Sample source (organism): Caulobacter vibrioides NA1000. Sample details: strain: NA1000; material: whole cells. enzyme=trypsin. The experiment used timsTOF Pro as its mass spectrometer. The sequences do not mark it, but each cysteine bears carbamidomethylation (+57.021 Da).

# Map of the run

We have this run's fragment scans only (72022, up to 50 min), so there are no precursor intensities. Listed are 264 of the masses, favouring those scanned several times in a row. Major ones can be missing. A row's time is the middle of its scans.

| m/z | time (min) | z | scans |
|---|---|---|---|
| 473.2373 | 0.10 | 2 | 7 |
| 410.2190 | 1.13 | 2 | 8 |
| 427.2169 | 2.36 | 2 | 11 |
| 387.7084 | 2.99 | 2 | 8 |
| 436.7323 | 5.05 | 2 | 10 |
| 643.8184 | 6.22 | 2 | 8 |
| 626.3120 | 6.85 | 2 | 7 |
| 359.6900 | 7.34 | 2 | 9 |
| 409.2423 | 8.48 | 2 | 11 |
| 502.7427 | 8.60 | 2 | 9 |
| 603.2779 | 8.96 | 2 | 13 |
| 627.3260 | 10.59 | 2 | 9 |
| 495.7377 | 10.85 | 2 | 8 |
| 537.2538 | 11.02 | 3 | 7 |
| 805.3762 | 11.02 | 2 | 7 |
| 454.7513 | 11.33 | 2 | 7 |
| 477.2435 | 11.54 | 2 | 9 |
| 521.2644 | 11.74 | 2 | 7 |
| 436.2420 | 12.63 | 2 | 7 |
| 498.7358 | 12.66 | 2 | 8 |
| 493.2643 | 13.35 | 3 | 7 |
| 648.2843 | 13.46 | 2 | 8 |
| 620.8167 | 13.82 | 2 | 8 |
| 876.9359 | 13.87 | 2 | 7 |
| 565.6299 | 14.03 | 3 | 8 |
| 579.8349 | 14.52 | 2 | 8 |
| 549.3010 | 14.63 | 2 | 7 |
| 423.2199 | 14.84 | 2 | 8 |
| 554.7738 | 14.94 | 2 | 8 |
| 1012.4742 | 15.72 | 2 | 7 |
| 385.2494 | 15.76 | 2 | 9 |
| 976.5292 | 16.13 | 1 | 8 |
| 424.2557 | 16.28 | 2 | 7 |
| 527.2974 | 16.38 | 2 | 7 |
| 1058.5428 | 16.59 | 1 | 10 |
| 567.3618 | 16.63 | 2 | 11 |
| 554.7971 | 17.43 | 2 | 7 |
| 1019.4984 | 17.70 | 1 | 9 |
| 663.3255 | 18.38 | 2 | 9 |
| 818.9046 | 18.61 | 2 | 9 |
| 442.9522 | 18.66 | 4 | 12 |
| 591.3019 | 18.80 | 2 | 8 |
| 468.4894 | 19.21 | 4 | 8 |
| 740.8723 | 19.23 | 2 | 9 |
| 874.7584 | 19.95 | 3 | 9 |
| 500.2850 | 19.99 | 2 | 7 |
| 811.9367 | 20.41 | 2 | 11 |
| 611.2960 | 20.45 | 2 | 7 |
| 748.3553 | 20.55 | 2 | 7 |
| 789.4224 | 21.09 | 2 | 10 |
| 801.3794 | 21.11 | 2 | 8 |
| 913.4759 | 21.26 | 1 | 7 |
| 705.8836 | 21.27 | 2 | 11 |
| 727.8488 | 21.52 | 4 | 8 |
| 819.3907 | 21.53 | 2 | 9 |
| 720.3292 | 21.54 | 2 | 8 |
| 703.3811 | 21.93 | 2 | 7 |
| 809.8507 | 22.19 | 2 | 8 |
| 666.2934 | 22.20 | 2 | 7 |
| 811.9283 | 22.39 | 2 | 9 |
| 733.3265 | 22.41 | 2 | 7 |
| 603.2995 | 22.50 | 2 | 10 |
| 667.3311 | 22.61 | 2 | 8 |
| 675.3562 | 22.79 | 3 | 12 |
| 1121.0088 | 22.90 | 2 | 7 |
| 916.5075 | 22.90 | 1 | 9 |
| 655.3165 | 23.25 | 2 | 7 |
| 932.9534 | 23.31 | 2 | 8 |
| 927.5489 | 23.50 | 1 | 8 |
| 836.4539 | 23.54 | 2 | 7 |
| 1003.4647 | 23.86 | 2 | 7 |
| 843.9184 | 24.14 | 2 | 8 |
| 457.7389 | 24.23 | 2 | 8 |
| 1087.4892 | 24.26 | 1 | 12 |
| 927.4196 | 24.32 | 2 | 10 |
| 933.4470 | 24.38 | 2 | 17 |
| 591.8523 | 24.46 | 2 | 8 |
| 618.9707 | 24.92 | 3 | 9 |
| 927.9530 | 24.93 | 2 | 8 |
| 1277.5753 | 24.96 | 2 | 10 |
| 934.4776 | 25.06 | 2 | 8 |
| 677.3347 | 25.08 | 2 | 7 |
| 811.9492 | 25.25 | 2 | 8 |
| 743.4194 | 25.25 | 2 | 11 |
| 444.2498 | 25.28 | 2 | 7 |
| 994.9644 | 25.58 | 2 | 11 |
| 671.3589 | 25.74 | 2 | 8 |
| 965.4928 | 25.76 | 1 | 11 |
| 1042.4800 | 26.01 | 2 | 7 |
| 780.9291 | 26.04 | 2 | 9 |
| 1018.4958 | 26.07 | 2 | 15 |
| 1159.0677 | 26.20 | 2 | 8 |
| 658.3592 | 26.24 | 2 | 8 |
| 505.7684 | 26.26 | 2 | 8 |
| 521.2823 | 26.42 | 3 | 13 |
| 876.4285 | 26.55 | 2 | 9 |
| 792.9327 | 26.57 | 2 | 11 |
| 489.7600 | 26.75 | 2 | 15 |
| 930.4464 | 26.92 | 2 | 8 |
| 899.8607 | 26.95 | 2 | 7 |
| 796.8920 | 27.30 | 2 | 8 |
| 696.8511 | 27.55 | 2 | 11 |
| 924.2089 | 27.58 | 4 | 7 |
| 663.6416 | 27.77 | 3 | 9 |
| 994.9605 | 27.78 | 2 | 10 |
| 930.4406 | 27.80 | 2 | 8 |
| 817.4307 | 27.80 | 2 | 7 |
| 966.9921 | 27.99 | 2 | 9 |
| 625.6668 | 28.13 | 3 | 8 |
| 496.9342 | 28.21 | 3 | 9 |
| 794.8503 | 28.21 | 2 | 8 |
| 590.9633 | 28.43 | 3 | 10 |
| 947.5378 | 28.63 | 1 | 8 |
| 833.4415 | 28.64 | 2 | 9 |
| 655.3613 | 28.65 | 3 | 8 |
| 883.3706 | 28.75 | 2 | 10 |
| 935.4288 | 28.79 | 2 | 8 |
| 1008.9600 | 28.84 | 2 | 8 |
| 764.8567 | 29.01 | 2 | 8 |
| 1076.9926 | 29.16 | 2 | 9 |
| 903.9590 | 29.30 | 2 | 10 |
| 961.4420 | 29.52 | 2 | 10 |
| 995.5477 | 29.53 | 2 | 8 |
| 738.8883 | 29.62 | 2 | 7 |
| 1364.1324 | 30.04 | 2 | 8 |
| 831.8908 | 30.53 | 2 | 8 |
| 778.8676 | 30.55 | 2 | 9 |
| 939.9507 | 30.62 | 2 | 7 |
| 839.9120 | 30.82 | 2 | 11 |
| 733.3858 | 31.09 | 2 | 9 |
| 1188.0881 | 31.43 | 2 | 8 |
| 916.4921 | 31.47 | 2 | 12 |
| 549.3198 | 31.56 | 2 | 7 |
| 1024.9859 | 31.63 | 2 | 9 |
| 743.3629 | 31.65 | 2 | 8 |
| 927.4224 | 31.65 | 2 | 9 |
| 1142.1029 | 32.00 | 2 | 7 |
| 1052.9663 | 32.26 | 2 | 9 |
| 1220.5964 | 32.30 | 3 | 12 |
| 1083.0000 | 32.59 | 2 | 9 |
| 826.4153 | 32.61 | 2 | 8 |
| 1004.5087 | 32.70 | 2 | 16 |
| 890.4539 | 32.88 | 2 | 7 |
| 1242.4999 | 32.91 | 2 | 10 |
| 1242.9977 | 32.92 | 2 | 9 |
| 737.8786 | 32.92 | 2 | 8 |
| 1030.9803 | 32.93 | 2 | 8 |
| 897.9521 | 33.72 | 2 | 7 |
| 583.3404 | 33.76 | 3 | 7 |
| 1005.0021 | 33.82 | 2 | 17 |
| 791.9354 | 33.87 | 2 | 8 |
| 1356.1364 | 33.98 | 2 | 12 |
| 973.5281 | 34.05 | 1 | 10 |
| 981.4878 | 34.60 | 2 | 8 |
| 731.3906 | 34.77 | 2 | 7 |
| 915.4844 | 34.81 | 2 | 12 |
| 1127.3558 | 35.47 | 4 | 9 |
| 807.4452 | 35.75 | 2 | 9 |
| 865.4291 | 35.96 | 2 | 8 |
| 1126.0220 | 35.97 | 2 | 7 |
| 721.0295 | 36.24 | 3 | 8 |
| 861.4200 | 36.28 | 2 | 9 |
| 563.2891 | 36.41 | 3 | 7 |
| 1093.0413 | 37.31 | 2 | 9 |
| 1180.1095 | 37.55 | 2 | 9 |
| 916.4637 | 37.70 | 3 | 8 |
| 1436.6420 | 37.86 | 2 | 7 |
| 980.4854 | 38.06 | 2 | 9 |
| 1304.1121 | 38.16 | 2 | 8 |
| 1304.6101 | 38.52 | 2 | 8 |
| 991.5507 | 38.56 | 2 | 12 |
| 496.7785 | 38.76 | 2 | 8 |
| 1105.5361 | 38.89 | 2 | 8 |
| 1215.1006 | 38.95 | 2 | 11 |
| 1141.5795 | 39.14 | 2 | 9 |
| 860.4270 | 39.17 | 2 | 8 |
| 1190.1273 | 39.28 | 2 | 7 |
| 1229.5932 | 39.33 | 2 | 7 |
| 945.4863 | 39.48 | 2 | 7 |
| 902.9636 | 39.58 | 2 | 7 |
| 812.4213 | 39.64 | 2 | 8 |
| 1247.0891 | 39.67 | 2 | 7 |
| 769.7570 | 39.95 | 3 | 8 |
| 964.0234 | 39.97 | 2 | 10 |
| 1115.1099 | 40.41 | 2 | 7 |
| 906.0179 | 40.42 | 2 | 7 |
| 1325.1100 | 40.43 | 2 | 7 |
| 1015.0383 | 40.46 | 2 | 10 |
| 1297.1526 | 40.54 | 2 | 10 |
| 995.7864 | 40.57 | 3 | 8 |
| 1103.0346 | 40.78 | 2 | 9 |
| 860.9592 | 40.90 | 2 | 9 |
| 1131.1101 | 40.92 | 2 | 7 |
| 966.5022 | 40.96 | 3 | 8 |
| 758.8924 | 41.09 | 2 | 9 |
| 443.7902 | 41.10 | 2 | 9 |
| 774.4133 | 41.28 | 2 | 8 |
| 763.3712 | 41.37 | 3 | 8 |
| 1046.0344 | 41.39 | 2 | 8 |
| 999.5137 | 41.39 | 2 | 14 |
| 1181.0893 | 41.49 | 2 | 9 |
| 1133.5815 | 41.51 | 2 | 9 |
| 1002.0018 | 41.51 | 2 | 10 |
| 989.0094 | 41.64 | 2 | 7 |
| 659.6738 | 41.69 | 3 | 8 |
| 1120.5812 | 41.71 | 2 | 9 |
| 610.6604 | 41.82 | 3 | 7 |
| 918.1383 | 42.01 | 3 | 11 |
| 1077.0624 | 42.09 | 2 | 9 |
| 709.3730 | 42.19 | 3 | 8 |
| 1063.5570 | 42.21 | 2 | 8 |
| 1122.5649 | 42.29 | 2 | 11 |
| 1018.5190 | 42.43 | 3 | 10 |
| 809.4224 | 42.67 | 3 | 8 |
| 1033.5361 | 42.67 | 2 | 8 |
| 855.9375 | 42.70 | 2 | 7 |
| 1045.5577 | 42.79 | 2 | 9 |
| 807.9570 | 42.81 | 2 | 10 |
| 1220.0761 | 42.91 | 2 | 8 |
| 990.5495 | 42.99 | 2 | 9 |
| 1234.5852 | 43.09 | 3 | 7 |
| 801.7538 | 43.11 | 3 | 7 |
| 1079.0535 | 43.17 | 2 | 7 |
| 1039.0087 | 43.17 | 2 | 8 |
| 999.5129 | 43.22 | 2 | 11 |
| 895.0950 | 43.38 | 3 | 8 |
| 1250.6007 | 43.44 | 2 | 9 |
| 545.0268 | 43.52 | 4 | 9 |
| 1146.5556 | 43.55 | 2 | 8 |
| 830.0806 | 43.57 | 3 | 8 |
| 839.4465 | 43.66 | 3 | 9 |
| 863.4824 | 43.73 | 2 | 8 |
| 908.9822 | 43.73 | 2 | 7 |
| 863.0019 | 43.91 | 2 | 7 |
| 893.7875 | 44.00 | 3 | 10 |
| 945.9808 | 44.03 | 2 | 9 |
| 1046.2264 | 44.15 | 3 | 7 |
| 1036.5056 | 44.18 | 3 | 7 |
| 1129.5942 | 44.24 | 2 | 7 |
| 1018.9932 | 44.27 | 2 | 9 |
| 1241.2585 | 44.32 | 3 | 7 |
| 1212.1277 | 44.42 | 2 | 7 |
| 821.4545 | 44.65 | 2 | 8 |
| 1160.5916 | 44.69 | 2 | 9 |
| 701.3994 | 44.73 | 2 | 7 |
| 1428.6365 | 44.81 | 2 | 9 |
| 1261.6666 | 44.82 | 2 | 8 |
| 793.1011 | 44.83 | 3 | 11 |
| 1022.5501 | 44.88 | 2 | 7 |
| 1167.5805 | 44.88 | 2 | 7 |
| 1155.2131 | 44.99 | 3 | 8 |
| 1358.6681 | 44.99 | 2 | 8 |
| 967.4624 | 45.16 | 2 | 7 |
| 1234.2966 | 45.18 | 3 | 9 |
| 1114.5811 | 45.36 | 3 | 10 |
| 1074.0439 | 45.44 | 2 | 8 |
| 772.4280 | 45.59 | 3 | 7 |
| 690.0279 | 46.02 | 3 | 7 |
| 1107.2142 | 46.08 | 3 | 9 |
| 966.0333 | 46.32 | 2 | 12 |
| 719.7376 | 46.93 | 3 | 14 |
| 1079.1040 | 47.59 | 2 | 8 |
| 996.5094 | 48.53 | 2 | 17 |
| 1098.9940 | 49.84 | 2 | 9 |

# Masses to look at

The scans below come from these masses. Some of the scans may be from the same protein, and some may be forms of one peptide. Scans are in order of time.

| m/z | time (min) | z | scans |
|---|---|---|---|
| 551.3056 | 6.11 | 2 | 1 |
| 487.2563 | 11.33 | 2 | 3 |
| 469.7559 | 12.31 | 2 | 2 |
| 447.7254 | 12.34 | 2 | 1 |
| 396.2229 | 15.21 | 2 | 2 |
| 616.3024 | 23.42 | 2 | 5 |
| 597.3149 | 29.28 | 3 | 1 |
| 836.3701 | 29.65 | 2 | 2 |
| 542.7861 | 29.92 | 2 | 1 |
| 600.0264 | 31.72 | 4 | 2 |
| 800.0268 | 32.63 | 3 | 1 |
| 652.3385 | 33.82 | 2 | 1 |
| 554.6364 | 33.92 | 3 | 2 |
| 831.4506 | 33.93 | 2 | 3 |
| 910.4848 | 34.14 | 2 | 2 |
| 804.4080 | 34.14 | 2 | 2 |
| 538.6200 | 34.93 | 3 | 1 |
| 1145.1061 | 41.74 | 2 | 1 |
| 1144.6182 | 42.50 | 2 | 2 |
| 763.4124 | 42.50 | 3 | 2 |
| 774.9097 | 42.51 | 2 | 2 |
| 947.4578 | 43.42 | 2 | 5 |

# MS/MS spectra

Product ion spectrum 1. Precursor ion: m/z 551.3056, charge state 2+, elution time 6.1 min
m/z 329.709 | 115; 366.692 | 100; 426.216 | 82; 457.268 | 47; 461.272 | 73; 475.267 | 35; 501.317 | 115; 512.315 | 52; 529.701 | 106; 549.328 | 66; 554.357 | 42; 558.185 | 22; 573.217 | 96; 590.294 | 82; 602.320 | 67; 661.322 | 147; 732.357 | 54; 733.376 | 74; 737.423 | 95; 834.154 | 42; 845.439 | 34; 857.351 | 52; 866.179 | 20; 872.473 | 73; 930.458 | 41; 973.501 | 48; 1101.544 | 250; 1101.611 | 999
Candidate: KGAIAADKDGR
Confidence: very strong, 99%
Competing matches: none found
Protein: CopY/TcrY family transcriptional repressor (CCNA_01712, A0A0H3C8M5)
Peak annotations: y4 (475.27) | b6 (512.32) | y5 (590.29) | y6 (661.32) | y7 (732.36) | b8-H2O (737.42) | y8 (845.44) | y10 (973.50)

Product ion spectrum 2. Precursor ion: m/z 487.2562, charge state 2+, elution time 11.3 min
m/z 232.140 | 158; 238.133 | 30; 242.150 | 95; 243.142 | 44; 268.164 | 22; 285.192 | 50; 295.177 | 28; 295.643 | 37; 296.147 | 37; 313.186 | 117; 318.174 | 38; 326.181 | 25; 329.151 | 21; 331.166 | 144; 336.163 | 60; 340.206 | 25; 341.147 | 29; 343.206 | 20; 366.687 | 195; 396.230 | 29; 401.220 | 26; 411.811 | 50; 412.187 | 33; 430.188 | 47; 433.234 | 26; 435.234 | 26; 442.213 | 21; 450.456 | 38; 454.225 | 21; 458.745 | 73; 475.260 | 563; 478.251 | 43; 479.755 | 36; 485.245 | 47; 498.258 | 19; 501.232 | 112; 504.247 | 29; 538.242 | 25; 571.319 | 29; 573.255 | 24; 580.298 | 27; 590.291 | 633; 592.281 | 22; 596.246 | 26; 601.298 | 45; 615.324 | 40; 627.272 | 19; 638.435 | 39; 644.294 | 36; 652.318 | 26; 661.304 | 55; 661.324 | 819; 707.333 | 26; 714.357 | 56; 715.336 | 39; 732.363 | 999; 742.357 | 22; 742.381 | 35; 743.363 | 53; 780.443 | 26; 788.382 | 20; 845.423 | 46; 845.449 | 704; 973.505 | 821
Compared with scan 1, the neutral mass is about 128.10 Da lighter. Recurring here: that scan's y4, y5, y6, y7 and y8.
Candidate: GAIAADKDGR
Confidence: very strong, 99%
Competing matches: none found
Protein: CopY/TcrY family transcriptional repressor (CCNA_01712, A0A0H3C8M5)
Peak annotations: y2 (232.14) | b3 (242.15) | a4 (285.19) | b4-H2O (295.18) | y5^2+ (295.64) | b4 (313.19) | y3-H2O (329.15) | y6^2+ (331.17) | y7^2+ (366.69) | y9^2+ (458.75) | y4 (475.26) | precursor-H2O^2+ (478.25) | y5-NH3 (573.26) | y5 (590.29) | y6-NH3 (644.29) | y6 (661.32) | y7-H2O (714.36) | y7-NH3 (715.34) | y7 (732.36) | b8 (742.38) | y8 (845.45) | precursor (973.51)

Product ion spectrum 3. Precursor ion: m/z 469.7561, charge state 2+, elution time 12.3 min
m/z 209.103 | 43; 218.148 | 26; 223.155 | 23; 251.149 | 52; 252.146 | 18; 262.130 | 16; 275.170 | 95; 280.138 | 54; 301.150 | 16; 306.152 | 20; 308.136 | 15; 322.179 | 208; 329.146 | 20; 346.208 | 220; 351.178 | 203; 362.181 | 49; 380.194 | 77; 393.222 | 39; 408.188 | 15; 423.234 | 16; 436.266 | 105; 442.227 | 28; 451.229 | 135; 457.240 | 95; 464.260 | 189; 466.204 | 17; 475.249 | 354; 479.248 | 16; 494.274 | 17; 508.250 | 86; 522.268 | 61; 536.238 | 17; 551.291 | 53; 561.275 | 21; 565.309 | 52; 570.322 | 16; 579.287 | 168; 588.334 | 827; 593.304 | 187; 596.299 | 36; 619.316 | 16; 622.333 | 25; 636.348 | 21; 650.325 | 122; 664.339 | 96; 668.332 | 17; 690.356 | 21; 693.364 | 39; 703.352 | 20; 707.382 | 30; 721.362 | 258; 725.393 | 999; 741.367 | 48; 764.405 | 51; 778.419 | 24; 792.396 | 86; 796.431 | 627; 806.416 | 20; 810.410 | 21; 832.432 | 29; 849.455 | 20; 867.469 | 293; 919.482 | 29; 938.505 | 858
Candidate: AAAHLEAGAK
Confidence: very strong, 99%
Competing matches: none found
Protein: Glyceraldehyde 3-phosphate dehydrogenase (CCNA_03358, A0A0H3CEP3)
Peak annotations: internal AH (209.10) | y2 (218.15) | internal HL-CO (223.16) | internal HL (251.15) | y3 (275.17) | internal AAH (280.14) | internal EAGA (329.15) | y4 (346.21) | b4 (351.18) | internal HLE-H2O (362.18) | internal HLE (380.19) | internal AAHL (393.22) | a5 (436.27) | internal AHLE (451.23) | y5-H2O (457.24) | b5 (464.26) | y5 (475.25) | a6 (565.31) | y6-H2O (570.32) | y6 (588.33) | b6 (593.30) | a7 (636.35) | b7 (664.34) | a8 (693.36) | b8-H2O (703.35) | y7-H2O (707.38) | b8 (721.36) | y7 (725.39) | a9 (764.41) | y8-H2O (778.42) | b9 (792.40) | y8 (796.43) | y9-H2O (849.46) | y9 (867.47) | precursor (938.51)

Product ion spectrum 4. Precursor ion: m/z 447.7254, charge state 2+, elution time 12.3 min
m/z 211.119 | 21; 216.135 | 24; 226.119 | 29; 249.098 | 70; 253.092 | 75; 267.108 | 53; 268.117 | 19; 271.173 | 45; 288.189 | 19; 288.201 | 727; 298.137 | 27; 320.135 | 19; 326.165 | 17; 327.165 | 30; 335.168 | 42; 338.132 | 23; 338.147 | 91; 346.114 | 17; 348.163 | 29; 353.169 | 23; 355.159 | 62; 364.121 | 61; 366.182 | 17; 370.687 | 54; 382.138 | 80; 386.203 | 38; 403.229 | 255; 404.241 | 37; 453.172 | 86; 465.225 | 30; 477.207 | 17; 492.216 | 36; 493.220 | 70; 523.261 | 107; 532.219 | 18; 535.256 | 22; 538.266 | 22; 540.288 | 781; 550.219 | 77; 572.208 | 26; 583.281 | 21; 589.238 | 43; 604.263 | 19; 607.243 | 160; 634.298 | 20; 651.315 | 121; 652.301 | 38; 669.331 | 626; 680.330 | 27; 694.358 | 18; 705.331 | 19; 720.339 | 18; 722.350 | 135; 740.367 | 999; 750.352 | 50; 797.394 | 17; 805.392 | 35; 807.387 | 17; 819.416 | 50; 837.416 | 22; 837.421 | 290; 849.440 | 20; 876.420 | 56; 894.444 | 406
Candidate: GPAEHDLR
Confidence: very strong, 99%
Competing matches: none found
Protein: TetR-family transcriptional regulator (CCNA_01864, A0A0H3C8D2)
Peak annotations: b3 (226.12) | internal EH-H2O (249.10) | internal HD (253.09) | internal EH (267.11) | y2-NH3 (271.17) | y2 (288.20) | internal PAE (298.14) | internal AEH-H2O (320.14) | y5-H2O^2+ (326.17) | a4 (327.17) | y5^2+ (335.17) | internal AEH (338.15) | b4 (355.16) | y6^2+ (370.69) | internal EHD (382.14) | y3-NH3 (386.20) | y3 (403.23) | internal AEHD (453.17) | b5 (492.22) | y4-NH3 (523.26) | y4 (540.29) | b6-H2O (589.24) | b6 (607.24) | y5-H2O (651.32) | y5-NH3 (652.30) | y5 (669.33) | b7 (720.34) | y6-H2O (722.35) | y6 (740.37) | y7-H2O (819.42) | y7 (837.42) | precursor (894.44)

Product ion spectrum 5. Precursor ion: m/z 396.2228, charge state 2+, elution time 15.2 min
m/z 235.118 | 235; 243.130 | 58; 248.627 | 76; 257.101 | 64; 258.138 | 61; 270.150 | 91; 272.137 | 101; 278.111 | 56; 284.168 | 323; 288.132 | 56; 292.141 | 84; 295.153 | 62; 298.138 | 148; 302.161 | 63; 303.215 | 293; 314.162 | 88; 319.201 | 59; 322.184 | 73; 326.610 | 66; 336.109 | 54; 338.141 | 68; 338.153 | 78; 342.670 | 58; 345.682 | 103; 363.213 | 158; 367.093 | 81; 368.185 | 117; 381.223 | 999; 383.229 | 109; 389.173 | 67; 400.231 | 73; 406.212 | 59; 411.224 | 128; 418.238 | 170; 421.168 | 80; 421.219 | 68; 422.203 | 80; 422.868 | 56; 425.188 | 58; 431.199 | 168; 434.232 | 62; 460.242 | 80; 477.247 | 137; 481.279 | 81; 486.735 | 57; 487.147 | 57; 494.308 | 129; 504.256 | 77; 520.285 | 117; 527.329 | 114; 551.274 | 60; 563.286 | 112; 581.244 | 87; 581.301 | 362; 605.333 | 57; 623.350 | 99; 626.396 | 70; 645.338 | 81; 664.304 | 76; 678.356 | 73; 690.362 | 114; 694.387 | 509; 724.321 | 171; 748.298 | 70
Candidate: PAELPHK
Confidence: very strong, 99%
Competing matches: none found
Protein: Glyceraldehyde 3-phosphate dehydrogenase (CCNA_03358, A0A0H3CEP3)
Peak annotations: y2 (284.17) | b3 (298.14) | b6-H2O^2+ (314.16) | y3-H2O (363.21) | y3 (381.22) | a4 (383.23) | b4 (411.22) | internal ELPH (477.25) | y4 (494.31) | y5-H2O (605.33) | y5 (623.35) | b6 (645.34) | y6 (694.39)

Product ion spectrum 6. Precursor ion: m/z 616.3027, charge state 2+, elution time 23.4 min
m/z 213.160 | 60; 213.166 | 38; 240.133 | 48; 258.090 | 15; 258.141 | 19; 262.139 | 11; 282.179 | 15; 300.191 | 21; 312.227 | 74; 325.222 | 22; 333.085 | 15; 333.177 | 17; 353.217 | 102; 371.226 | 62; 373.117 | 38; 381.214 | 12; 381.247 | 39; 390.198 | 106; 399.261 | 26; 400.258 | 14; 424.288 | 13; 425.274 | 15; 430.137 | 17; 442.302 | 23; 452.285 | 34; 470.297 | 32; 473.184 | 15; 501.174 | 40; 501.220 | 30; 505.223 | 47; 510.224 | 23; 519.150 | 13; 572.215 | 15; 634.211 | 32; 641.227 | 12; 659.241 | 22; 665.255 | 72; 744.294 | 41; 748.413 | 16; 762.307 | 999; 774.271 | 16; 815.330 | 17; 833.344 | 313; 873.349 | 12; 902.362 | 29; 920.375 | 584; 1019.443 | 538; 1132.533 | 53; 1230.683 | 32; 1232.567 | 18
Candidate: VLVSAPCDGADK
Confidence: very strong, 99%
Competing matches: none found
Protein: Glyceraldehyde 3-phosphate dehydrogenase (CCNA_03358, A0A0H3CEP3)
Peak annotations: b2 (213.16) | internal PC (258.09) | y2 (262.14) | internal LVS-H2O (282.18) | internal LVS (300.19) | b3 (312.23) | internal CDG (333.09) | y3 (333.18) | internal LVSA (371.23) | internal PCD (373.12) | b4-H2O (381.25) | y4 (390.20) | b4 (399.26) | internal PCDG (430.14) | a5 (442.30) | b5-H2O (452.29) | b5 (470.30) | internal PCDGA (501.17) | y10-H2O^2+ (501.22) | y5 (505.22) | y10^2+ (510.22) | y6 (665.26) | y7-H2O (744.29) | y7 (762.31) | y8-H2O (815.33) | y8 (833.34) | y9-H2O (902.36) | y9 (920.38) | y10 (1019.44) | y11 (1132.53)

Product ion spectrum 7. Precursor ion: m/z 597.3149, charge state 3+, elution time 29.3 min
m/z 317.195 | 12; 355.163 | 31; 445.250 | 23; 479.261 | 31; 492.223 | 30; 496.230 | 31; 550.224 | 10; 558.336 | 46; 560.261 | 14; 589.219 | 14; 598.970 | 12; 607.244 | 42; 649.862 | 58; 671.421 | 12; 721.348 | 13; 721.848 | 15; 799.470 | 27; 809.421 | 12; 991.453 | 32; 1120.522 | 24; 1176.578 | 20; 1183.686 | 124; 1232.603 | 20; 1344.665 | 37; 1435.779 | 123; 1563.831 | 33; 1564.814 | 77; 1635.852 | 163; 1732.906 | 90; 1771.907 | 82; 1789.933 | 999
Compared with scan 4, this peptide measures about 895.49 Da heavier. Recurring here: scan 4's b4, b5 and b6. Shifted by that mass: scan 4's y2 to 1183.69 (y10 here), y4 to 1435.78 (y12 here), y5 to 1564.81 (y13 here), y6 to 1635.85 (y14 here), y7 to 1732.91 (y15 here).
Candidate: GPAEHDLRDQIIQAAR
Confidence: very strong, 99%
Competing matches: none found
Protein: TetR-family transcriptional regulator (CCNA_01864, A0A0H3C8D2)
Peak annotations: y3 (317.20) | b4 (355.16) | y4 (445.25) | b5 (492.22) | b9^2+ (496.23) | internal PAEHD (550.22) | y5 (558.34) | b10^2+ (560.26) | b6 (607.24) | y11^2+ (649.86) | y6 (671.42) | y7 (799.47) | y14-H2O^2+ (809.42) | b9 (991.45) | y10 (1183.69) | b11 (1232.60) | y12 (1435.78) | y13 (1564.81) | y14 (1635.85) | y15 (1732.91) | precursor (1789.93)

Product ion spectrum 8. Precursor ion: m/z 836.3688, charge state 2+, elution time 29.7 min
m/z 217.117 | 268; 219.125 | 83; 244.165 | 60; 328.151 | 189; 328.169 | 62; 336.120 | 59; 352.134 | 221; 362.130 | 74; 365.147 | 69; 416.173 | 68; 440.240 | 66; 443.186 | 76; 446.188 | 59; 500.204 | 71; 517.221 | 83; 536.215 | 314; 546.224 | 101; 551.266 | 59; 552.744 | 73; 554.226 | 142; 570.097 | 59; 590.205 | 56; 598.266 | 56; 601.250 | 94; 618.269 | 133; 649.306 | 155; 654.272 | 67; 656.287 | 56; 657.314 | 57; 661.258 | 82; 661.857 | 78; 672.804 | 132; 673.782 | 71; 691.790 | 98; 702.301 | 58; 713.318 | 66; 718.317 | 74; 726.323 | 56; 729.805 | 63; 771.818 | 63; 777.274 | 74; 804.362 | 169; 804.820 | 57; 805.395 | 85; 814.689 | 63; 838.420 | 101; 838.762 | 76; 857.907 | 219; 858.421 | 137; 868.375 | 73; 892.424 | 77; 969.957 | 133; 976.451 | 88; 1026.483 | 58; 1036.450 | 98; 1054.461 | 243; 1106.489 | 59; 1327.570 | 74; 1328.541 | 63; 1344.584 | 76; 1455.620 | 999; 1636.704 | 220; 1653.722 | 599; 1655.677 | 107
Candidate: GYMTTIHSYTGDQPT
Confidence: very strong, 99%
Competing matches: none found
Protein: Glyceraldehyde 3-phosphate dehydrogenase (CCNA_03358, A0A0H3CEP3)
Peak annotations: y2 (217.12) | y3-NH3 (328.15) | b3 (352.13) | y5-NH3 (500.20) | y5 (517.22) | b5-H2O (536.22) | b5 (554.23) | y6-NH3 (601.25) | y6 (618.27) | b6-H2O (649.31) | y13^2+ (726.32) | b7 (804.36) | y8 (868.38) | b9-H2O (1036.45) | b9 (1054.46) | b12 (1327.57) | b13 (1455.62)

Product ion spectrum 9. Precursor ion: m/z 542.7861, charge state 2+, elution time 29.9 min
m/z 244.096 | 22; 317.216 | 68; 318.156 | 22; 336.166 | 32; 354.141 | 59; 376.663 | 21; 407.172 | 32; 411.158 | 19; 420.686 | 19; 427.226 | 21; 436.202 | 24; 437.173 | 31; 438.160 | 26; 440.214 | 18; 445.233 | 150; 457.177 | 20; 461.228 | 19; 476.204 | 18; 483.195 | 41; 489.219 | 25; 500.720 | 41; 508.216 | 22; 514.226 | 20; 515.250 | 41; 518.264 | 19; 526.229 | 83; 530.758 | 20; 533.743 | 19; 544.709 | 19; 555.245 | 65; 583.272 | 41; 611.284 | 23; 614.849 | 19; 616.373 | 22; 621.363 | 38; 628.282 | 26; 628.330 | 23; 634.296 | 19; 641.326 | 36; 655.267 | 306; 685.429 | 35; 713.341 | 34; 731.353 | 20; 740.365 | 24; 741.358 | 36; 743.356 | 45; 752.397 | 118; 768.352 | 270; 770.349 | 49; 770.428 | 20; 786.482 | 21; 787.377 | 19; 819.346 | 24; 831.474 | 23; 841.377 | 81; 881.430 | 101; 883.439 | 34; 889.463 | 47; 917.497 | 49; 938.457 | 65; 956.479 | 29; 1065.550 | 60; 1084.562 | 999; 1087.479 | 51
Candidate: not identified

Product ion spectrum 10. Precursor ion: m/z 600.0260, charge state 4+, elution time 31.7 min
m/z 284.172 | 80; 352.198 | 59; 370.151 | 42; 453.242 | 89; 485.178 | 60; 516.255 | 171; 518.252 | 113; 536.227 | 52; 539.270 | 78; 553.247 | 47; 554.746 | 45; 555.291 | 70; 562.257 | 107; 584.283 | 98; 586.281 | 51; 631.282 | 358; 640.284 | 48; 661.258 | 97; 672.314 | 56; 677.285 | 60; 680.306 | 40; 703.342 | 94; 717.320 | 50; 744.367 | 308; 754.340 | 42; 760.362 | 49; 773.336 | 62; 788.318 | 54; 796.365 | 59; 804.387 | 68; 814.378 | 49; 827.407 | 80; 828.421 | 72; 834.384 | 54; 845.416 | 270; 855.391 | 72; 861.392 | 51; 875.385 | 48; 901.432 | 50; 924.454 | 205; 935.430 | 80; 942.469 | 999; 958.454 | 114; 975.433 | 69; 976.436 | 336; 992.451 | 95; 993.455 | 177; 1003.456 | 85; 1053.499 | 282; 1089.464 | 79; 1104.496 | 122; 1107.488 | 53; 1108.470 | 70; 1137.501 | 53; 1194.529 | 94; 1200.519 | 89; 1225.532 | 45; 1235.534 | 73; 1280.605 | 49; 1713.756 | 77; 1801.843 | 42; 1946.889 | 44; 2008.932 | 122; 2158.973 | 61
Candidate: GYMTTIHSYTGDQPTLDTMHK
Confidence: strong, 90%
Competing matches: none found
Protein: Glyceraldehyde 3-phosphate dehydrogenase (CCNA_03358, A0A0H3CEP3)
Peak annotations: y2 (284.17) | internal TIH (352.20) | internal TMH (370.15) | internal TTIH (453.24) | internal DTMH (485.18) | y4 (516.26) | y10-H2O^2+ (584.28) | y5 (631.28) | y12^2+ (672.31) | y6 (744.37) | y7-H2O (827.41) | y7 (845.42) | b16-NH3^2+ (875.39) | y8-H2O (924.45) | y8 (942.47) | y9-NH3 (1053.50) | b10-H2O (1137.50) | b11-H2O (1194.53) | y11-NH3 (1225.53) | y15-NH3 (1713.76) | y19-H2O (2158.97)

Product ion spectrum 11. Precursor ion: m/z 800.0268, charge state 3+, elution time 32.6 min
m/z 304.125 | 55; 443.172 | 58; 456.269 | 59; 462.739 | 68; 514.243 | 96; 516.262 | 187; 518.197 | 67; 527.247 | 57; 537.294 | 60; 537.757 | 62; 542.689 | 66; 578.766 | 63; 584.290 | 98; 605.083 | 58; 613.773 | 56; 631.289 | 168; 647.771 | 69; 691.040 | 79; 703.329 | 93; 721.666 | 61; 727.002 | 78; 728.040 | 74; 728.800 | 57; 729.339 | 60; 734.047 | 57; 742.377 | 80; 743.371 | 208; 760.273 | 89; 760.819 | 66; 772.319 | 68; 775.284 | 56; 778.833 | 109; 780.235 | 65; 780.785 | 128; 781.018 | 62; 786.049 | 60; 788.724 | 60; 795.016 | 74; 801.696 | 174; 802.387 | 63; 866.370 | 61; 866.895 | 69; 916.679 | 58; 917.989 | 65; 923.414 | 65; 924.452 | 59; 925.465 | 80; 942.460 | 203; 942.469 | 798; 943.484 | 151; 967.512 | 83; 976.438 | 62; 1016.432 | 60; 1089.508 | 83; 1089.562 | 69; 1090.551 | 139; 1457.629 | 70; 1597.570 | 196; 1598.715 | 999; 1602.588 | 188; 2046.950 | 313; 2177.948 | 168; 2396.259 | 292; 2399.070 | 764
Against scan 10, the neutral mass is about 0.98 Da heavier. The peaks in common include that scan's y4, y5 and y8.
Candidate: GYMTTIHSYTGDQ(deam)PTLDTMHK
Confidence: weak, 60%
Competing matches: none of these (weak, 40%)
Protein: Glyceraldehyde 3-phosphate dehydrogenase (CCNA_03358, A0A0H3CEP3), if the peptide is right
Peak annotations: y8-H2O^2+ (462.74) | y4 (516.26) | y9-H2O^2+ (527.25) | y11-NH3^2+ (613.77) | y5 (631.29) | b13^2+ (728.80) | y20^3+ (781.02) | y15^2+ (866.37) | y8-H2O (924.45) | y8 (942.47) | y19^2+ (1089.51) | y18 (2046.95) | y19 (2177.95)

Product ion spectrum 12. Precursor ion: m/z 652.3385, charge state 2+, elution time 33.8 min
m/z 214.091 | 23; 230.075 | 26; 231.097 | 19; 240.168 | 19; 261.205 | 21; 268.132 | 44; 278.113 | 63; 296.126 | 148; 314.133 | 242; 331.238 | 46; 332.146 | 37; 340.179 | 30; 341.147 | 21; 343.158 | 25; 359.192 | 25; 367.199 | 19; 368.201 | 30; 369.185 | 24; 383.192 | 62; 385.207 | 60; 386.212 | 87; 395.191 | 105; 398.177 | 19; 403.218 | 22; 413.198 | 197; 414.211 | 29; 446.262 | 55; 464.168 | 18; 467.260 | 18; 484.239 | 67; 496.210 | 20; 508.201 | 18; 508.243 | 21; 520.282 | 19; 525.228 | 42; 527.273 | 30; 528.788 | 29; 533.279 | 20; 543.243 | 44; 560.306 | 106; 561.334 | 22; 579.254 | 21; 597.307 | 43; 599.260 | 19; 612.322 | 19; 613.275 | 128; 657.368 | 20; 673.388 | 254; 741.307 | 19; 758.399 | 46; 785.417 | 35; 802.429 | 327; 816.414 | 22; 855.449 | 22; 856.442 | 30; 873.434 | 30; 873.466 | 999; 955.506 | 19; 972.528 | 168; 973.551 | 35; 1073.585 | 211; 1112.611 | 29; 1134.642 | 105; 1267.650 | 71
Candidate: ETTVAELNDALK
Confidence: very strong, 99%
Competing matches: none found
Protein: Glyceraldehyde 3-phosphate dehydrogenase (CCNA_03358, A0A0H3CEP3)
Peak annotations: b2 (231.10) | b3-H2O (314.13) | y3 (331.24) | b3 (332.15) | b4-H2O (413.20) | y4 (446.26) | b5-H2O (484.24) | y10-NH3^2+ (528.79) | y5 (560.31) | b6-H2O (613.28) | y6 (673.39) | y7-NH3 (785.42) | y7 (802.43) | y8-H2O (855.45) | y8-NH3 (856.44) | y8 (873.47) | y9-NH3 (955.51) | y9 (972.53) | y10 (1073.59)

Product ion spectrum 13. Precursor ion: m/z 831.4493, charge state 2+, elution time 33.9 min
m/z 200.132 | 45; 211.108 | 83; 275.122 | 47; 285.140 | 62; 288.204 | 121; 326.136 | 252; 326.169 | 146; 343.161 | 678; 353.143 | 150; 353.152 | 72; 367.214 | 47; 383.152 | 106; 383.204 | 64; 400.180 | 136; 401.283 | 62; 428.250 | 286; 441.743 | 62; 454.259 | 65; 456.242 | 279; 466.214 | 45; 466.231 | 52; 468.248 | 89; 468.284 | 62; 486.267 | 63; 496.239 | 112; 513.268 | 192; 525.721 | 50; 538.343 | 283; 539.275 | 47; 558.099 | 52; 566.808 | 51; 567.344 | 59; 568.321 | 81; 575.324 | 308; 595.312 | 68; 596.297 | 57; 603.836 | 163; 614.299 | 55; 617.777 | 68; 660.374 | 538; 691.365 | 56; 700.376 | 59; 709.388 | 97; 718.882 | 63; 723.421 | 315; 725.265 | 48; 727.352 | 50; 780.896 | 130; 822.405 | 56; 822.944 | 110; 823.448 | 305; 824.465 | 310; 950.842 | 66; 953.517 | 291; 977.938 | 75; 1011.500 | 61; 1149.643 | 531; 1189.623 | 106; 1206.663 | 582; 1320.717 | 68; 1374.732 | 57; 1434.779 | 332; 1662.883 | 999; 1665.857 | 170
Candidate: INDLGPVETNAHLLR
Confidence: very strong, 99%
Competing matches: none found
Protein: Glyceraldehyde 3-phosphate dehydrogenase (CCNA_03358, A0A0H3CEP3)
Peak annotations: b2-NH3 (211.11) | y2 (288.20) | b3-NH3 (326.14) | internal PVE (326.17) | b3 (343.16) | internal NDLG (400.18) | y3 (401.28) | a4 (428.25) | b4 (456.24) | y8-H2O^2+ (468.25) | b5-NH3 (496.24) | b5 (513.27) | y4 (538.34) | y10-NH3^2+ (566.81) | y10^2+ (575.32) | y11-NH3^2+ (595.31) | y11^2+ (603.84) | y12^2+ (660.37) | b7-H2O (691.37) | b7 (709.39) | y6 (723.42) | precursor-NH3^2+ (822.94) | y7 (824.47) | y8 (953.52) | y10 (1149.64) | y11-NH3 (1189.62) | y11 (1206.66) | y13 (1434.78)

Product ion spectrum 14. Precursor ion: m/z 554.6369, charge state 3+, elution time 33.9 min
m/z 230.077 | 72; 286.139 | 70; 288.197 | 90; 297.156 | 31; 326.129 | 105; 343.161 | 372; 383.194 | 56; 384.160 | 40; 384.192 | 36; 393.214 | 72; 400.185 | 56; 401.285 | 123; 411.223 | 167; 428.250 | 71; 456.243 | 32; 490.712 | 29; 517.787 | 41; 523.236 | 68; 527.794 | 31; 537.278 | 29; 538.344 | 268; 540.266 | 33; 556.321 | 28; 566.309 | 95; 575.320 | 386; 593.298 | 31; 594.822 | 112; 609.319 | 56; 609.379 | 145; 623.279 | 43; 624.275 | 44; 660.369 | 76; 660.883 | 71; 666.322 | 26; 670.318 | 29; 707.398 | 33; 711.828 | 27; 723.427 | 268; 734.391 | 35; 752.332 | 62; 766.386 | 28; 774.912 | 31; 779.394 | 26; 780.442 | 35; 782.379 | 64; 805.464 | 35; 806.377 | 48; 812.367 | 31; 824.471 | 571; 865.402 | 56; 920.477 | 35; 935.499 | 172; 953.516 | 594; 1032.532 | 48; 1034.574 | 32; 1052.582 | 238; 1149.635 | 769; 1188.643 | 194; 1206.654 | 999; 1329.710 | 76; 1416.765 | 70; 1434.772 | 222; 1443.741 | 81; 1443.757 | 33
Same neutral mass as scan 13, in a different charge state and at about the same time. Recurring here: that scan's y6, y7, y8, y10, y10^2+, y11, y12^2+ and y13.
Candidate: INDLGPVETNAHLLR
Confidence: very strong, 99%
Competing matches: none found
Protein: Glyceraldehyde 3-phosphate dehydrogenase (CCNA_03358, A0A0H3CEP3)
Peak annotations: internal ND (230.08) | internal DLG (286.14) | b3-NH3 (326.13) | b3 (343.16) | internal DLGP (383.19) | y3 (401.29) | a4 (428.25) | b4 (456.24) | y9-H2O^2+ (517.79) | y4 (538.34) | y10-H2O^2+ (566.31) | y10^2+ (575.32) | b6-NH3 (593.30) | y11-H2O^2+ (594.82) | y5 (609.38) | y12^2+ (660.37) | y6 (723.43) | y14-NH3^2+ (766.39) | y14^2+ (774.91) | y7 (824.47) | y8-H2O (935.50) | y8 (953.52) | y9-H2O (1034.57) | y9 (1052.58) | y10 (1149.64) | y11-H2O (1188.64) | y11 (1206.65) | y13-H2O (1416.77) | y13 (1434.77)

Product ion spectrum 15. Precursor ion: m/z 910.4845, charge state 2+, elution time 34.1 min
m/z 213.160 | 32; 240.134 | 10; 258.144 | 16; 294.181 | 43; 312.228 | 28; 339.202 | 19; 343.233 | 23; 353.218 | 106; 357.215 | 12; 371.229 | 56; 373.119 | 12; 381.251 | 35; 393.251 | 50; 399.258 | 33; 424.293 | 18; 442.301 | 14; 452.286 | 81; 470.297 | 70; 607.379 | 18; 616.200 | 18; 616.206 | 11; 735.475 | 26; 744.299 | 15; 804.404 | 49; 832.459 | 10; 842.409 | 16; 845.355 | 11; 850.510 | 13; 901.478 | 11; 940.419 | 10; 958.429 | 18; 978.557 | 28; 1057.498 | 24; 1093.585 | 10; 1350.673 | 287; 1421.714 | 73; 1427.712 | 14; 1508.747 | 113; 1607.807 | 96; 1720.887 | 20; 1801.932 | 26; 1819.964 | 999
Relative to scan 6, this peptide measures about 588.36 Da heavier. Recurring here: scan 6's b2, b3, b4 and b5. Moved by the same mass: scan 6's y2 to 850.51 (y7 here), y4 to 978.56 (y9 here), y5 to 1093.59 (y10 here), y7 to 1350.67 (y12 here), y8 to 1421.71 (y13 here).
Candidate: VLVSAPCDGADKTIVFK
Confidence: very strong, 99%
Competing matches: none found
Protein: Glyceraldehyde 3-phosphate dehydrogenase (CCNA_03358, A0A0H3CEP3)
Peak annotations: b2 (213.16) | internal VSA-H2O (240.13) | internal VSA (258.14) | y2 (294.18) | b3 (312.23) | internal KTI (343.23) | internal LVSA (371.23) | internal PCD (373.12) | b4-H2O (381.25) | y3 (393.25) | b4 (399.26) | a5 (442.30) | b5-H2O (452.29) | b5 (470.30) | y5 (607.38) | internal PCDGAD (616.20) | y6 (735.48) | y15^2+ (804.40) | b8 (842.41) | y7 (850.51) | precursor-H2O^2+ (901.48) | y9 (978.56) | y10 (1093.59) | y12 (1350.67) | y13 (1421.71) | b14 (1427.71) | y14 (1508.75) | y15 (1607.81) | y16 (1720.89) | precursor (1819.96)

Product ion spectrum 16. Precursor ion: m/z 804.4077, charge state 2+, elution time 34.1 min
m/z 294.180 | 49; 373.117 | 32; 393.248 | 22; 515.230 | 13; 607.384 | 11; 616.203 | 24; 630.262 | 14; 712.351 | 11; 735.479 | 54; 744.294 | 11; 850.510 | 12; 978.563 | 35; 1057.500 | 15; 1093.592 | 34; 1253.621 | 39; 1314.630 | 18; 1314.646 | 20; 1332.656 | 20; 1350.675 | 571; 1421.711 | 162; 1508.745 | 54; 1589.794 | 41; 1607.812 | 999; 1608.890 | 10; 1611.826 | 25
Compared with scan 15, this peptide measures about 212.15 Da lighter. Shared peaks include scan 15's y5, y6, y7, y9, y10, y12, y13 and y14. Shifted by that mass: scan 15's b8 to 630.26 (b6 here).
Candidate: VSAPCDGADKTIVFK
Confidence: very strong, 99%
Competing matches: none found
Protein: Glyceraldehyde 3-phosphate dehydrogenase (CCNA_03358, A0A0H3CEP3)
Peak annotations: y2 (294.18) | internal PCD (373.12) | y3 (393.25) | b5 (515.23) | y5 (607.38) | internal PCDGAD (616.20) | b6 (630.26) | y6 (735.48) | y7 (850.51) | y9 (978.56) | y10 (1093.59) | y11 (1253.62) | b13 (1314.63) | y12-H2O (1332.66) | y12 (1350.68) | y13 (1421.71) | y14 (1508.75) | precursor (1607.81)

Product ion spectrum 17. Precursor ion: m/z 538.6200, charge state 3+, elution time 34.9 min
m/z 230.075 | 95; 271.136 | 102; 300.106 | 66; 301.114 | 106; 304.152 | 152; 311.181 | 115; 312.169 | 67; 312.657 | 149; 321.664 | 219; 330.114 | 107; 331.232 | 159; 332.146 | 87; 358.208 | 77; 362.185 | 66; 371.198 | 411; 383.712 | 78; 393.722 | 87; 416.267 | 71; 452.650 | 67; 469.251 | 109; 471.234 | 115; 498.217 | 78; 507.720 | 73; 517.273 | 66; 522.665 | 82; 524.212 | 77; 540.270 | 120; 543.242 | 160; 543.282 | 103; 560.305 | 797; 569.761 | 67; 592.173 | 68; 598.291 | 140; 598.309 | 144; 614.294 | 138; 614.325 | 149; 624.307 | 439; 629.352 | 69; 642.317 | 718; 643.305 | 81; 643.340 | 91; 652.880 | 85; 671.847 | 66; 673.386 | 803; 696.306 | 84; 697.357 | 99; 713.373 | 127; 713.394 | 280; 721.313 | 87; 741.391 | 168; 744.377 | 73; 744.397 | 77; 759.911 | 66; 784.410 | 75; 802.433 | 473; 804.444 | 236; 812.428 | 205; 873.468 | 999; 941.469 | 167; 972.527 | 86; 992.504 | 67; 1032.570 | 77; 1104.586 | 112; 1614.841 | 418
Compared with scan 12, the neutral mass is about 310.18 Da heavier. The peaks in common include that scan's y3, y5, y6, y7, y8 and y9. Moved by the same mass: scan 12's b3 to 642.32 (b6 here).
Candidate: PGRETTVAELNDALK
Confidence: very strong, 99%
Competing matches: none found
Protein: Glyceraldehyde 3-phosphate dehydrogenase (CCNA_03358, A0A0H3CEP3)
Peak annotations: internal ND (230.08) | b5^2+ (271.14) | internal NDA (301.11) | b3 (311.18) | b6-H2O^2+ (312.66) | b6^2+ (321.66) | y3 (331.23) | internal ETT (332.15) | b7^2+ (371.20) | b9^2+ (471.23) | y5-NH3 (543.28) | y5 (560.31) | a6 (614.33) | b6-H2O (624.31) | b6 (642.32) | y12-H2O^2+ (643.34) | y6 (673.39) | a7 (713.39) | b7 (741.39) | y7-H2O (784.41) | y7 (802.43) | b8 (812.43) | y8 (873.47) | b9 (941.47) | y9 (972.53)

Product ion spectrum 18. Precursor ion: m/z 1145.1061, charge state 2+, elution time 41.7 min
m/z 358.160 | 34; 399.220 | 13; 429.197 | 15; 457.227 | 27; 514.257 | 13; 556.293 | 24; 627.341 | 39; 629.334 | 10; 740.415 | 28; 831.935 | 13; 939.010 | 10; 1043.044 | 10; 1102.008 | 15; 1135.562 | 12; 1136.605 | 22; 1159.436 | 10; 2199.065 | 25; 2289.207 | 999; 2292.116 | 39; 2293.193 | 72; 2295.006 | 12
Candidate: DIEVVAINDLGPVETN(deam)AHLLR
Confidence: weak, 40%
Competing matches: DIEVVAIN(deam)DLGPVETNAHLLR (very weak, 35%); none of these (very weak, 25%)
Protein: Glyceraldehyde 3-phosphate dehydrogenase (CCNA_03358, A0A0H3CEP3), if the peptide is right
Peak annotations, taking the likeliest candidate: b3 (358.16) | b4 (457.23) | b5 (556.29) | b6 (627.34) | b7 (740.42) | y15^2+ (831.94) | precursor-NH3^2+ (1136.61) | precursor (2289.21)

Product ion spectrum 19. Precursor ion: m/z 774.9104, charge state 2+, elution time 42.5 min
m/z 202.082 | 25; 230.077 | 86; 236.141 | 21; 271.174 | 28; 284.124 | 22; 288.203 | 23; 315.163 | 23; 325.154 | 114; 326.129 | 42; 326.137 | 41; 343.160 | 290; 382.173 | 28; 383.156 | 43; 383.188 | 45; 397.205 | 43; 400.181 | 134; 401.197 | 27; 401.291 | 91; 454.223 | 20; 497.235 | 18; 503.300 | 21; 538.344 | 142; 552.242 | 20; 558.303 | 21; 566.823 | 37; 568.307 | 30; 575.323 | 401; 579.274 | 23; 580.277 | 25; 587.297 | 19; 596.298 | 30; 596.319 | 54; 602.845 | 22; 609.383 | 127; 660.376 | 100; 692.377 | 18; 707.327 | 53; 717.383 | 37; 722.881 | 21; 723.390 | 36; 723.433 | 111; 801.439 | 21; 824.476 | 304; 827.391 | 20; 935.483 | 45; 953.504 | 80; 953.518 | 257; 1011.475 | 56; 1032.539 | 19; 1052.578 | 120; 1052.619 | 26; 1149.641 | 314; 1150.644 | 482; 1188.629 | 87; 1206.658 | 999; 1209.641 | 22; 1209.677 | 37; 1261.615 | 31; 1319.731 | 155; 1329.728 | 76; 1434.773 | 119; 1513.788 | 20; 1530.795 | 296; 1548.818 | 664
Relative to scan 13, the neutral mass is about 113.08 Da lighter. Recurring here: that scan's y6, y7, y8, y10, y10^2+, y11, y12^2+ and y13. Moved by the same mass: that scan's b3 to 230.08 (b2 here), b4 to 343.16 (b3 here), b5 to 400.18 (b4 here), b7 to 596.30 (b6 here).
Candidate: NDLGPVETNAHLLR
Confidence: very strong, 99%
Competing matches: none found
Protein: Glyceraldehyde 3-phosphate dehydrogenase (CCNA_03358, A0A0H3CEP3)
Peak annotations: a2 (202.08) | b2 (230.08) | y2-NH3 (271.17) | y2 (288.20) | a3 (315.16) | b3-H2O (325.15) | b3-NH3 (326.14) | b3 (343.16) | b4-H2O (382.17) | b4-NH3 (383.16) | b4 (400.18) | y3 (401.29) | b5 (497.24) | y4 (538.34) | a6 (568.31) | y10^2+ (575.32) | b6-NH3 (579.27) | b6 (596.30) | y5 (609.38) | y12^2+ (660.38) | b7-H2O (707.33) | y6 (723.43) | y7 (824.48) | y8 (953.52) | b10 (1011.48) | y9 (1052.58) | y10 (1149.64) | y11 (1206.66) | b12 (1261.62) | y12 (1319.73) | y13 (1434.77) | precursor (1548.82)

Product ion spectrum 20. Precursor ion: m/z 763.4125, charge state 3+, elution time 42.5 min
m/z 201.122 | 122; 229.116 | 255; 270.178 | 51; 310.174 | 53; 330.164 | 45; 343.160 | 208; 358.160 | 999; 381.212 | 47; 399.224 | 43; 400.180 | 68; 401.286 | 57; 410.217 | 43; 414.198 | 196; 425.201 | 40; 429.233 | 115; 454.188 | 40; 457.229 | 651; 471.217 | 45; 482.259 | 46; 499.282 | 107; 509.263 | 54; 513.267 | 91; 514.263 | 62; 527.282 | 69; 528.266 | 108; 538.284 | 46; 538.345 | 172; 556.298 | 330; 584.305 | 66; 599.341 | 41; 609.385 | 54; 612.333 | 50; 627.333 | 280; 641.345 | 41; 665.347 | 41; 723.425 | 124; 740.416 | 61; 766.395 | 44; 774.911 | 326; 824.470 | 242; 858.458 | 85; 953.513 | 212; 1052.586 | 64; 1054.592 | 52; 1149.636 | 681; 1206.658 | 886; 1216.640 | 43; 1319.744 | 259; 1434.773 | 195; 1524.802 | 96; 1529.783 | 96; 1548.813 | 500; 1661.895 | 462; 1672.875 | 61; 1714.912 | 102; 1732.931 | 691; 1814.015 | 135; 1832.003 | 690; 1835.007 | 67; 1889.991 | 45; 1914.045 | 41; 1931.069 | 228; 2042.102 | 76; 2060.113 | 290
Against scan 14, the neutral mass is about 626.33 Da heavier. The peaks in common include scan 14's y6, y7, y8, y9, y10, y11, y13 and y14^2+.
Candidate: DIEVVAINDLGPVETNAHLLR
Confidence: very strong, 99%
Competing matches: none found
Protein: Glyceraldehyde 3-phosphate dehydrogenase (CCNA_03358, A0A0H3CEP3)
Peak annotations: a2 (201.12) | b2 (229.12) | a3 (330.16) | internal IND (343.16) | b3 (358.16) | internal EVVA (399.22) | internal NDLG (400.18) | y3 (401.29) | internal AIND (414.20) | a4 (429.23) | b4 (457.23) | b5-H2O (538.28) | y4 (538.35) | b5 (556.30) | a6 (599.34) | y5 (609.39) | b6 (627.33) | y6 (723.43) | b7 (740.42) | y14-NH3^2+ (766.40) | y14^2+ (774.91) | y7 (824.47) | y16-NH3^2+ (858.46) | y8 (953.51) | y9 (1052.59) | y10 (1149.64) | y11 (1206.66) | y12 (1319.74) | y13 (1434.77) | y14 (1548.81) | y15 (1661.90) | y16-H2O (1714.91) | y16 (1732.93) | y17 (1832.00) | y18-NH3 (1914.05) | y18 (1931.07) | y19-H2O (2042.10) | y19 (2060.11)

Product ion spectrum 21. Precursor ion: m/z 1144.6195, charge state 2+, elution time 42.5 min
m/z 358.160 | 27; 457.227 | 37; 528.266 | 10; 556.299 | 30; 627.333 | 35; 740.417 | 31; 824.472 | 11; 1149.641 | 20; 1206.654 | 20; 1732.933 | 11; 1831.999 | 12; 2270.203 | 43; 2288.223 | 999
Same neutral mass as scan 20, at another charge and at about the same time. Recurring here: scan 20's b5, b6, b7, y7, y10, y11, y16 and y17.
Candidate: DIEVVAINDLGPVETNAHLLR
Confidence: strong, 90%
Competing matches: none found
Protein: Glyceraldehyde 3-phosphate dehydrogenase (CCNA_03358, A0A0H3CEP3)
Peak annotations: b3 (358.16) | b4 (457.23) | b5 (556.30) | b6 (627.33) | b7 (740.42) | y7 (824.47) | y10 (1149.64) | y11 (1206.65) | y16 (1732.93) | y17 (1832.00) | precursor (2288.22)

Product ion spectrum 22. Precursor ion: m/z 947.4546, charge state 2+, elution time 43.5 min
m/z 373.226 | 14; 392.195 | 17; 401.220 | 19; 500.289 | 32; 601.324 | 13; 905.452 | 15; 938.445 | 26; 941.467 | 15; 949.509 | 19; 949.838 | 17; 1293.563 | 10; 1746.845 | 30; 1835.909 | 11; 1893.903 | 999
Candidate: FPGVVTSGEDWIDVGMGK
Confidence: strong, 90%
Competing matches: none found
Protein: Glyceraldehyde 3-phosphate dehydrogenase (CCNA_03358, A0A0H3CEP3)
Peak annotations: y4 (392.20) | b4 (401.22) | b5 (500.29) | b6 (601.32) | y8 (905.45) | precursor-H2O^2+ (938.45) | y12 (1293.56) | y17 (1746.85) | precursor (1893.90)

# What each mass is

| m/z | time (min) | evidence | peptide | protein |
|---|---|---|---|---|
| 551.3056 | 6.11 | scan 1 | KGAIAADKDGR | CopY/TcrY family transcriptional repressor (A0A0H3C8M5) |
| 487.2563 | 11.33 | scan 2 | GAIAADKDGR | CopY/TcrY family transcriptional repressor (A0A0H3C8M5) |
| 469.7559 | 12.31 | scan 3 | AAAHLEAGAK | Glyceraldehyde 3-phosphate dehydrogenase (A0A0H3CEP3) |
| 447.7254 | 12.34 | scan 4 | GPAEHDLR | TetR-family transcriptional regulator (A0A0H3C8D2) |
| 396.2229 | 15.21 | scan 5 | PAELPHK | Glyceraldehyde 3-phosphate dehydrogenase (A0A0H3CEP3) |
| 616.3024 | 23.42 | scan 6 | VLVSAPCDGADK | Glyceraldehyde 3-phosphate dehydrogenase (A0A0H3CEP3) |
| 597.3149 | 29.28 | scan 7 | GPAEHDLRDQIIQAAR | TetR-family transcriptional regulator (A0A0H3C8D2) |
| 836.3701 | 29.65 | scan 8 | GYMTTIHSYTGDQPT | Glyceraldehyde 3-phosphate dehydrogenase (A0A0H3CEP3) |
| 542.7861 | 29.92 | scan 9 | unlabelled | - |
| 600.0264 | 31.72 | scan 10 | GYMTTIHSYTGDQPTLDTMHK | Glyceraldehyde 3-phosphate dehydrogenase (A0A0H3CEP3) |
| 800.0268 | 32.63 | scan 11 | GYMTTIHSYTGDQ(deam)PTLDTMHK (uncertain) | Glyceraldehyde 3-phosphate dehydrogenase (A0A0H3CEP3), if the peptide is right |
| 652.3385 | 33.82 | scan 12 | ETTVAELNDALK | Glyceraldehyde 3-phosphate dehydrogenase (A0A0H3CEP3) |
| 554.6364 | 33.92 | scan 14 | INDLGPVETNAHLLR | Glyceraldehyde 3-phosphate dehydrogenase (A0A0H3CEP3) |
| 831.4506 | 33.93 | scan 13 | INDLGPVETNAHLLR | Glyceraldehyde 3-phosphate dehydrogenase (A0A0H3CEP3) |
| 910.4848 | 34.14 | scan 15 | VLVSAPCDGADKTIVFK | Glyceraldehyde 3-phosphate dehydrogenase (A0A0H3CEP3) |
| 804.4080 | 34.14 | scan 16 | VSAPCDGADKTIVFK | Glyceraldehyde 3-phosphate dehydrogenase (A0A0H3CEP3) |
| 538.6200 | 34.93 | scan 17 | PGRETTVAELNDALK | Glyceraldehyde 3-phosphate dehydrogenase (A0A0H3CEP3) |
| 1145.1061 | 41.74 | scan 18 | DIEVVAINDLGPVETN(deam)AHLLR (only a guess) | Glyceraldehyde 3-phosphate dehydrogenase (A0A0H3CEP3), if the peptide is right |
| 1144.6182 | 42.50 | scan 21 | DIEVVAINDLGPVETNAHLLR | Glyceraldehyde 3-phosphate dehydrogenase (A0A0H3CEP3) |
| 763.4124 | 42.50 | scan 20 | DIEVVAINDLGPVETNAHLLR | Glyceraldehyde 3-phosphate dehydrogenase (A0A0H3CEP3) |
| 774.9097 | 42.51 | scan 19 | NDLGPVETNAHLLR | Glyceraldehyde 3-phosphate dehydrogenase (A0A0H3CEP3) |
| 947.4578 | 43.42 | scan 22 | FPGVVTSGEDWIDVGMGK | Glyceraldehyde 3-phosphate dehydrogenase (A0A0H3CEP3) |

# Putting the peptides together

- Scans 1 and 2: 2 peptides of CopY/TcrY family transcriptional repressor (CCNA_01712, A0A0H3C8M5). These scans cover residues 55-65 of its 127 residues.
- Scans 3, 5, 6, 8, 10, 12, 13, 14, 15, 16, 17, 19, 20, 21 and 22: 13 peptides of Glyceraldehyde 3-phosphate dehydrogenase (CCNA_03358, A0A0H3CEP3). These scans cover residues 28-48, 56-73, 82-88, 108-117, 119-135, 174-194 and 249-263 of its 335 residues. Scans 11 and 18 may belong here too.
- Scans 4 and 7: 2 peptides of TetR-family transcriptional regulator (CCNA_01864, A0A0H3C8D2). These scans cover residues 15-30 of its 207 residues.